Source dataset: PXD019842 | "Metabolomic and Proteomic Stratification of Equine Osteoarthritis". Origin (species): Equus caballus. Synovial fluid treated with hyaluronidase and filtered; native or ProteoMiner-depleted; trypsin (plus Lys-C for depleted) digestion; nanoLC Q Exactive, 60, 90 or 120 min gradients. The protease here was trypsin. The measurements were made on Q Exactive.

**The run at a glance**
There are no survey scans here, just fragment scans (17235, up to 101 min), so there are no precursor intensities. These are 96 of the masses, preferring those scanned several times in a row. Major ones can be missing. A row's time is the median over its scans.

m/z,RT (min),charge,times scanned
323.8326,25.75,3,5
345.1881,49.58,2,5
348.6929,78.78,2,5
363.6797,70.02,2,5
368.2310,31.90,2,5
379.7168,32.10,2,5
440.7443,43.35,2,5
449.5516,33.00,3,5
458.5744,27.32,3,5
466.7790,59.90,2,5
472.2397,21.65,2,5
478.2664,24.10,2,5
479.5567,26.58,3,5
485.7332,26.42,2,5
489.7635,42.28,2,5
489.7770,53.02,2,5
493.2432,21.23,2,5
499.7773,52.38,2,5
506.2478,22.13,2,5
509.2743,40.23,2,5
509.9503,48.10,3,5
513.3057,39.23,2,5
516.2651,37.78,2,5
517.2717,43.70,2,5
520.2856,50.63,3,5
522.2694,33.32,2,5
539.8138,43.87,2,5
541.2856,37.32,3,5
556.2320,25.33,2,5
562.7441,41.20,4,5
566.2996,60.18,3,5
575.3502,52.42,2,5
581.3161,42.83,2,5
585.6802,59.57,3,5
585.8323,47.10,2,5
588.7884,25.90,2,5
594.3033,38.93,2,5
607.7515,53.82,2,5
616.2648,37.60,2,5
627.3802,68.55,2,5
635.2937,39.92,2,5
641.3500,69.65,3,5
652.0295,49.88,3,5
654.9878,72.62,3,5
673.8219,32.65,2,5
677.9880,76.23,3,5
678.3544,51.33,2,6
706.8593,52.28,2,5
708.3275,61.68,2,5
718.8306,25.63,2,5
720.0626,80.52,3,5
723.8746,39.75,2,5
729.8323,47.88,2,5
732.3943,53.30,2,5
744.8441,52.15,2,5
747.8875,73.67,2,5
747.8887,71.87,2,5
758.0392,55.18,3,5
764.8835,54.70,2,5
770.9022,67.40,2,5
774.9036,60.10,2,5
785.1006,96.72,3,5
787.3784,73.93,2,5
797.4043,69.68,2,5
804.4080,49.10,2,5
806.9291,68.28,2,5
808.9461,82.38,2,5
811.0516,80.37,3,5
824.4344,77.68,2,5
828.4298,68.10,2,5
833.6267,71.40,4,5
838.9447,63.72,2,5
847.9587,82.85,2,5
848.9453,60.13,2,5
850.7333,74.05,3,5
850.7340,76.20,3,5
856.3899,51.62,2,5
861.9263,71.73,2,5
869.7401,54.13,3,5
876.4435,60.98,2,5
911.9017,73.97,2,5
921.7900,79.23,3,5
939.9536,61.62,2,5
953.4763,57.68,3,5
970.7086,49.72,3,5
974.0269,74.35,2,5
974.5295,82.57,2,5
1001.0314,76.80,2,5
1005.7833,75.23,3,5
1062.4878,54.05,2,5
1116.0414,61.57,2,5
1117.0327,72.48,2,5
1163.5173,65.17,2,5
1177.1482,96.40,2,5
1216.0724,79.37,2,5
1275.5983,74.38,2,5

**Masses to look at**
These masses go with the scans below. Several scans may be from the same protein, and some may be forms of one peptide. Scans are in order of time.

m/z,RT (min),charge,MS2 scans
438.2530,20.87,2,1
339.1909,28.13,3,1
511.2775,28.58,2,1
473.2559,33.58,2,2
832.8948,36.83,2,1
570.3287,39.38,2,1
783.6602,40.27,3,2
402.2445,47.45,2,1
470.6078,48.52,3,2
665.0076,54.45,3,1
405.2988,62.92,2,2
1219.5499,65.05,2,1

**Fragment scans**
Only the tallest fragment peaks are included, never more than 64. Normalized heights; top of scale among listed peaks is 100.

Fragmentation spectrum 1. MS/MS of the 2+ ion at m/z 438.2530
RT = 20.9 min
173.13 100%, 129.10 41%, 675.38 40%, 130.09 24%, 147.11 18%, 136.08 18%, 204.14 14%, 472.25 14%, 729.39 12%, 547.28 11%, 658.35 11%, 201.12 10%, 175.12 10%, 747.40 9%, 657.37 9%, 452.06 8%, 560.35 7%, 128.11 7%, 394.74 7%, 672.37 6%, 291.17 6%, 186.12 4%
Peak labels: 147.11 is y1 +K; 204.14 is y2 +G; 291.17 is y3 +S; 560.35 is y5 +RL; 675.38 is y6 +D; 394.74 is y7²⁺ +I; 201.12 is b2 +SI; 472.25 is b4 +DR; 672.37 is b6 +LS; 729.39 is b7 +G; 129.10 is y1-H2O; 130.09 is y1-NH3; 186.12 is y2-H2O; 657.37 is y6-H2O; 658.35 is y6-NH3; 173.13 is a2
Assignment: SIDRLSGK (confidence 0.99)

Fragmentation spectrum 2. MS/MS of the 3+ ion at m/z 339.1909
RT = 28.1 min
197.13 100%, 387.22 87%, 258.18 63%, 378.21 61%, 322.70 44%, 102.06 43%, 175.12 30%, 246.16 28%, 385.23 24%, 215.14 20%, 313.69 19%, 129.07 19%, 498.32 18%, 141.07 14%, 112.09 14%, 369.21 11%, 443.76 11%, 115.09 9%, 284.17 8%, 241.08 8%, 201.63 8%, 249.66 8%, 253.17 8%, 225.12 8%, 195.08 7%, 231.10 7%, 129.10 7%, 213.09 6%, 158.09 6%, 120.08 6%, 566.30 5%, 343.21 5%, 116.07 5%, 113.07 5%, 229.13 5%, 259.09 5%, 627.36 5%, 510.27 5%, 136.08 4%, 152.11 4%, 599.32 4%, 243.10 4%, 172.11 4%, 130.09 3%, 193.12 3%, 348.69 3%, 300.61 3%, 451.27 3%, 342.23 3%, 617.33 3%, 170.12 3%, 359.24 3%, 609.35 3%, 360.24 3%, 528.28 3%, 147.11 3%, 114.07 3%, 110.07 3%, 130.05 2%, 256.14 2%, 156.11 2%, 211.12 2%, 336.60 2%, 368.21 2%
Peak labels: 175.12 is y1 +R; 246.16 is y2 +A; 201.63 is y3²⁺ +R; 258.18 is y4²⁺ +L; 322.70 is y5²⁺ +E; 387.22 is y6²⁺ +E; 443.76 is y7²⁺ +L; 158.09 is y1-NH3; 229.13 is y2-NH3; 385.23 is y3-NH3; 193.12 is y3-NH3²⁺; 498.32 is y4-NH3; 249.66 is y4-NH3²⁺; 627.36 is y5-NH3; 313.69 is y5-H2O²⁺; 378.21 is y6-H2O²⁺; 225.12 is b2-H2O; 102.06 is a1; 215.14 is a2; 231.10 is int. EE-CO; 241.08 is int. EE-H2O; 259.09 is int. EE; 528.28 is int. EELR; 112.09 is R-NH3 immonium
Assignment: ELEELRAR (confidence 0.99)

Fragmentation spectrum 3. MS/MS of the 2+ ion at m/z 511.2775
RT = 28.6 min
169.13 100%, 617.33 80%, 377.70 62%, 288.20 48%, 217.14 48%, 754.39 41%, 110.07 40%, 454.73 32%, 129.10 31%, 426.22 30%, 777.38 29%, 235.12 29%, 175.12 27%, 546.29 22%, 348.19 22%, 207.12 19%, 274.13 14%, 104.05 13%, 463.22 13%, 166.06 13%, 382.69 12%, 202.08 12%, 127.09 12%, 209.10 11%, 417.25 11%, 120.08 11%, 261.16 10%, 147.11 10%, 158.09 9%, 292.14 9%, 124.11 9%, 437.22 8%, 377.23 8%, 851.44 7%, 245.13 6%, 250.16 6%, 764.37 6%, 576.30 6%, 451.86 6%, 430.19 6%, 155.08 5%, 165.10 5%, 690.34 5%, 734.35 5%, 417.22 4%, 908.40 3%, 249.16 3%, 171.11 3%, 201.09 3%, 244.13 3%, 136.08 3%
Peak labels: 175.12 is y1 +R; 288.20 is y2 +L; 417.25 is y3 +E; 546.29 is y4 +E; 617.33 is y5 +A; 754.39 is y6 +H; 377.70 is y6²⁺; 851.44 is y7 +P; 426.22 is y7²⁺; 454.73 is y8²⁺ +G; 171.11 is b2 +LG; 734.35 is b7; 158.09 is y1-NH3; 417.22 is y7-H2O²⁺; 250.16 is b3-H2O; 127.09 is int. GP-CO; 155.08 is int. GP; 201.09 is int. AE; 207.12 is int. PH-CO; 209.10 is int. HA; 235.12 is int. PH; 292.14 is int. GPH; 110.07 is H immonium
Assignment: LGPHAEELR (confidence 0.99)
Apparently also in the isolation window: LMSNLDSNK/2 at m/z 511.26, with 147.11 is y1; 245.13 is b2; 261.16 is y2; 348.19 is y3; 463.22 is y4; 576.30 is y5; 690.34 is y6; 777.38 is y7

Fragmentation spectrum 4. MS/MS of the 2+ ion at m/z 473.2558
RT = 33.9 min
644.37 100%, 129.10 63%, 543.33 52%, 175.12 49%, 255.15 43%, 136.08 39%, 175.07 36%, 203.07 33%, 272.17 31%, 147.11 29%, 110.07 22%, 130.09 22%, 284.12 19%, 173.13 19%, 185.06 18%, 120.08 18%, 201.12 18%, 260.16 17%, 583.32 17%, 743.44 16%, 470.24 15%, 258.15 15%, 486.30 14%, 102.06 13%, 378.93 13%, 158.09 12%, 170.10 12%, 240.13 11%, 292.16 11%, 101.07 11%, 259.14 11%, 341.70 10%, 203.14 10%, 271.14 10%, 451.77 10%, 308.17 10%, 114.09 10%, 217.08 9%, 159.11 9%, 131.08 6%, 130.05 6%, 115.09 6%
Peak labels: 175.12 is y1 +R; 272.17 is y2 +P; 486.30 is y4 +TL; 543.33 is y5 +G; 644.37 is y6 +T; 743.44 is y7 +V; 203.07 is b2 +DS; 158.09 is y1-NH3; 255.15 is y2-NH3; 185.06 is b2-H2O; 284.12 is b3-H2O; 175.07 is a2; 173.13 is int. VT-CO; 201.12 is int. VT; 240.13 is int. VTG-H2O; 258.15 is int. VTG
Assignment: DSVTGTLPR (confidence 0.99)

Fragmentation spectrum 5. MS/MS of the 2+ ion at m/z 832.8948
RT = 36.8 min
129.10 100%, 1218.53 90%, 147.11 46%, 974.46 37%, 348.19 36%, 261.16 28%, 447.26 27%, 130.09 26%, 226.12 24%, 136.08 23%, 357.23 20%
Peak labels: 147.11 is y1 +K; 261.16 is y2 +N; 348.19 is y3 +S; 447.26 is y4 +V; 357.23 is b3 +RIS; 974.46 is b8; 1218.53 is b10 +ED; 129.10 is y1-H2O; 130.09 is y1-NH3
Assignment: RISPFEEDEDVSNK (confidence 0.90)

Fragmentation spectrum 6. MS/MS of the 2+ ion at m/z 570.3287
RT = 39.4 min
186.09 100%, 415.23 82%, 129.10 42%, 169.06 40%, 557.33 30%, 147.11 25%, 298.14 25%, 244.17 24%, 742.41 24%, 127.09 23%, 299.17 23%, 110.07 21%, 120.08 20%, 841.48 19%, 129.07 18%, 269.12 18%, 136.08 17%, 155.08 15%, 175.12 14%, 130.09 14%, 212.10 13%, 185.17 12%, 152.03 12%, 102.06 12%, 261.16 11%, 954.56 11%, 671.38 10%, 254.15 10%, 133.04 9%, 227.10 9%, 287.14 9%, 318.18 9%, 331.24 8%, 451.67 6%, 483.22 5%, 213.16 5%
Peak labels: 147.11 is y1 +K; 331.24 is y3 +AL; 557.33 is y5 +PE; 671.38 is y6 +N; 742.41 is y7 +A; 841.48 is y8 +V; 954.56 is y9 +L; 186.09 is b2 +GQ; 299.17 is b3 +L; 129.10 is y1-H2O; 130.09 is y1-NH3; 169.06 is b2-NH3; 185.17 is int. LV-CO; 212.10 is int. NP; 213.16 is int. LV; 227.10 is int. PE; 298.14 is int. PEA; 102.06 is E immonium
Assignment: GQLVANPEALK (confidence 0.99)

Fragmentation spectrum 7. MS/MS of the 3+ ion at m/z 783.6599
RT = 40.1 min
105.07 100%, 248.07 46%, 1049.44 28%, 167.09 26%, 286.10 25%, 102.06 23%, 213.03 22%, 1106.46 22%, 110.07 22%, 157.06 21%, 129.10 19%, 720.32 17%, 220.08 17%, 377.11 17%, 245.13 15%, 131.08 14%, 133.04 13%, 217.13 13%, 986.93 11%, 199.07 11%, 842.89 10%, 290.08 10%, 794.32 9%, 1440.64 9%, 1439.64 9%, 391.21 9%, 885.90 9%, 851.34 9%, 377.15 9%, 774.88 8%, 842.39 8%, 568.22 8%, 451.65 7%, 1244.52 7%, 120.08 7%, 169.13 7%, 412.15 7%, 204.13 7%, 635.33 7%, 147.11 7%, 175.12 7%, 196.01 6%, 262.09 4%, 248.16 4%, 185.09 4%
Peak labels: 147.11 is y1 +K; 248.16 is y2 +T; 568.22 is y4 +C[+57.0215]C[+57.0215]; 794.32 is y6 +PE; 1049.44 is y9 +PGT; 1439.64 is y12 +PVH[+57.0215]; 720.32 is y12²⁺; 842.39 is y14²⁺ +PF; 885.90 is y15²⁺ +S; 986.93 is y17²⁺ +SD; 248.07 is b2 +SC[+57.0215]; 377.11 is b3 +E; 129.10 is y1-H2O; 220.08 is a2; 391.21 is int. PVH[+57.0215]; 635.33 is int. PFPVH[+57.0215]; 102.06 is E immonium; 110.07 is H immonium; 120.08 is F immonium; 133.04 is C(cam) immonium; 842.89 is y14²⁺+i; 1440.64 is y12+i
Assignment: SC[+57.0215]ESDSPFPVH[+57.0215]PGTPEC[+57.0215]C[+57.0215]TK (confidence 0.60); SC[+57.0215]ESDSPFPVHPGTPE[+57.0215]C[+57.0215]C[+57.0215]TK (confidence 0.10)
These differ only in where the modification sits.

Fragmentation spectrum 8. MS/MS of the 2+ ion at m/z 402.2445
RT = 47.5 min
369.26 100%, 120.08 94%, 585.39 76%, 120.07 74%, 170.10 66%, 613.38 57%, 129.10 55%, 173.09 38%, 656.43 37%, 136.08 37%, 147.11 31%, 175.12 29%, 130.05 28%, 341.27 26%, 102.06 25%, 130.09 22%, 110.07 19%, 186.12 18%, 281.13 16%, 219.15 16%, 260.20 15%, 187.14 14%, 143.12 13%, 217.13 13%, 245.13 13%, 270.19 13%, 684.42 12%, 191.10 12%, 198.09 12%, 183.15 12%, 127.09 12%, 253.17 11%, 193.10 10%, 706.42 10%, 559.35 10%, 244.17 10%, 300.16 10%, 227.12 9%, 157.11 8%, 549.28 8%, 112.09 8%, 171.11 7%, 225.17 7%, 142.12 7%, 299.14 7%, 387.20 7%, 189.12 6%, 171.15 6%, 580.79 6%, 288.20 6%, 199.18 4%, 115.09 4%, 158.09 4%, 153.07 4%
Peak labels: 120.07 is y1 +T; 191.10 is y2 +A; 270.19 is b2 +RL; 369.26 is b3 +V; 613.38 is b5 +PF; 684.42 is b6 +A; 102.06 is y1-H2O; 173.09 is y2-H2O; 253.17 is b2-NH3; 341.27 is a3; 585.39 is a5; 656.43 is a6; 112.09 is R-NH3 immonium; 120.08 is F immonium
Assignment: RLVPFAT (confidence 0.90)

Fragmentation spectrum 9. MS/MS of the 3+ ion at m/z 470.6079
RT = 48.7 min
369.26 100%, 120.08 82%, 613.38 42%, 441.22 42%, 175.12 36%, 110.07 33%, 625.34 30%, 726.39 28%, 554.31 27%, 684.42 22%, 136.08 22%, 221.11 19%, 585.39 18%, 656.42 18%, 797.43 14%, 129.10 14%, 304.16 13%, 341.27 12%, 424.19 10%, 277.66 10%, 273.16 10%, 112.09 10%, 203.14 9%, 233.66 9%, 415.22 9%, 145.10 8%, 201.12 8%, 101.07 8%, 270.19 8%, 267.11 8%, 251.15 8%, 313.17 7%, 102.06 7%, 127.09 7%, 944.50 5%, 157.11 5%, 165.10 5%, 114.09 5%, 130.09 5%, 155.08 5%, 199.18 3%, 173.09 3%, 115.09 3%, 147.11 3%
Compared with scan 8, this peptide measures about 606.33 Da heavier. Shared peaks include that scan's b2, b3, b5 and b6. Moved by the same mass: that scan's y1 to 726.39 (y6 here), y2 to 797.43 (y7 here).
Peak labels: 175.12 is y1 +R; 304.16 is y2 +E; 441.22 is y3 +H; 221.11 is y3²⁺; 554.31 is y4 +L; 277.66 is y4²⁺; 625.34 is y5 +A; 313.17 is y5²⁺; 726.39 is y6 +T; 797.43 is y7 +A; 944.50 is y8 +F; 270.19 is b2 +RL; 369.26 is b3 +V; 233.66 is b4²⁺ +P; 613.38 is b5 +F; 684.42 is b6 +A; 157.11 is y1-H2O; 424.19 is y3-NH3; 127.09 is b2-NH3²⁺; 341.27 is a3; 585.39 is a5; 656.42 is a6; 145.10 is int. AT-CO; 155.08 is int. AT-H2O; 173.09 is int. AT; 251.15 is int. LH; 267.11 is int. HE; 102.06 is E immonium; 110.07 is H immonium; 112.09 is R-NH3 immonium; 120.08 is F immonium
Assignment: RLVPFATALHER (confidence 0.99)

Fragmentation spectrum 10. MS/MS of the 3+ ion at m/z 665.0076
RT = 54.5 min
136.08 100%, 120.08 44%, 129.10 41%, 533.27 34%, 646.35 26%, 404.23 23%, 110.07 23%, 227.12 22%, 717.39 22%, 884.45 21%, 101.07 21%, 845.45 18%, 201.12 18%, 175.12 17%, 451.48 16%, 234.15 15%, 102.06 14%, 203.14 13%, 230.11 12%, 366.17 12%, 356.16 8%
Peak labels: 175.12 is y1 +R; 404.23 is y4 +TAG; 533.27 is y5 +E; 646.35 is y6 +I; 717.39 is y7 +A; 845.45 is y8 +Q; 884.45 is b7; 201.12 is a2; 230.11 is int. TQ; 101.07 is Q immonium; 102.06 is E immonium; 136.08 is Y immonium
Assignment: IDERLEQYTQAIETAGR (confidence 0.90)

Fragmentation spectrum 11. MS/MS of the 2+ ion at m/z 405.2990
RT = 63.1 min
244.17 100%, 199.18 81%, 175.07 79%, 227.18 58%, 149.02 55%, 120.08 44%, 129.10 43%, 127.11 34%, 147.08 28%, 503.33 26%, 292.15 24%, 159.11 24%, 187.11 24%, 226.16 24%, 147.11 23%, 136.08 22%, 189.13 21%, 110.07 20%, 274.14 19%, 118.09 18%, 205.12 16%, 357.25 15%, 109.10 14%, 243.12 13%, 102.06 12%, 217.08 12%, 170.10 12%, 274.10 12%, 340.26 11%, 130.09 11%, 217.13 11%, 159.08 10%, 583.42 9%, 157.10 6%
Peak labels: 147.11 is y1 +K; 244.17 is y2 +P; 357.25 is y3 +I; 583.42 is y5 +LL; 227.18 is b2 +IL; 340.26 is b3 +L; 129.10 is y1-H2O; 130.09 is y1-NH3; 226.16 is y2-H2O; 199.18 is a2
Assignment: ILLLIPK (confidence 0.15); LLLLLPK (confidence 0.15); LLLLIPK (confidence 0.15); LLLIIPK (confidence 0.15)
Mass alone cannot separate the I and L versions.

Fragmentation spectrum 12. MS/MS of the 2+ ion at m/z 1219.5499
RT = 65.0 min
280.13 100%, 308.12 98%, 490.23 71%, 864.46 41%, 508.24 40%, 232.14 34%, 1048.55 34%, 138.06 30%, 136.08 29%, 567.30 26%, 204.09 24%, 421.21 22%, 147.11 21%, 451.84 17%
Peak labels: 147.11 is y1 +K; 567.30 is y4 +C[+57.0215]FL; 864.46 is y7 +PTV; 1048.55 is y9 +PS; 308.12 is b2 +[+57.0215]-SY; 421.21 is b3 +L; 508.24 is b4 +S; 490.23 is b4-H2O; 280.13 is a2; 136.08 is Y immonium
Assignment: [+57.0215]-SYLSMVGSC[+57.0215]C[+57.0215]TSPSPTVC[+57.0215]FLK (confidence 0.40)

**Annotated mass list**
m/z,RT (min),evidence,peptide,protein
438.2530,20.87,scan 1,SIDRLSGK,Ig-like domain-containing protein (H9GZV1)
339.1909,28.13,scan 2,ELEELRAR,APOA4
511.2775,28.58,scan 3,LGPHAEELR,APOA4
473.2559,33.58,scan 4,DSVTGTLPR,KLKB1
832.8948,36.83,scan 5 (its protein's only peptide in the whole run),RISPFEEDEDVSNK,SDC4 (rests on one peptide)
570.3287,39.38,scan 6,GQLVANPEALK,Guanylate binding protein 1 (A0A5F5PZ45)
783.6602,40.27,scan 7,SC[+57.0215]ESDSPFPVH[+57.0215]PGTPEC[+57.0215]C[+57.0215]TK (uncertain),"Vitamin D-binding protein (F6T0P6), if the peptide is right"
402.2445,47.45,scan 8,RLVPFAT,APOA4
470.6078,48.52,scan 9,RLVPFATALHER,APOA4
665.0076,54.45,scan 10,IDERLEQYTQAIETAGR,LSP1
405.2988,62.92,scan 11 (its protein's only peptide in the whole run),ILLLIPK (only a guess),"IL12RB1, if the peptide is right (rests on one peptide)"
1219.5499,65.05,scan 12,[+57.0215]-SYLSMVGSC[+57.0215]C[+57.0215]TSPSPTVC[+57.0215]FLK (only a guess),"Vitamin D-binding protein (F6T0P6), if the peptide is right"

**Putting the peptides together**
- Scans 2, 3, 8 and 9: 4 peptides of Apolipoprotein A-IV (APOA4, A0A5F5PEE6). These scans cover residues 79-90, 105-112 and 135-143 of its 381 residues.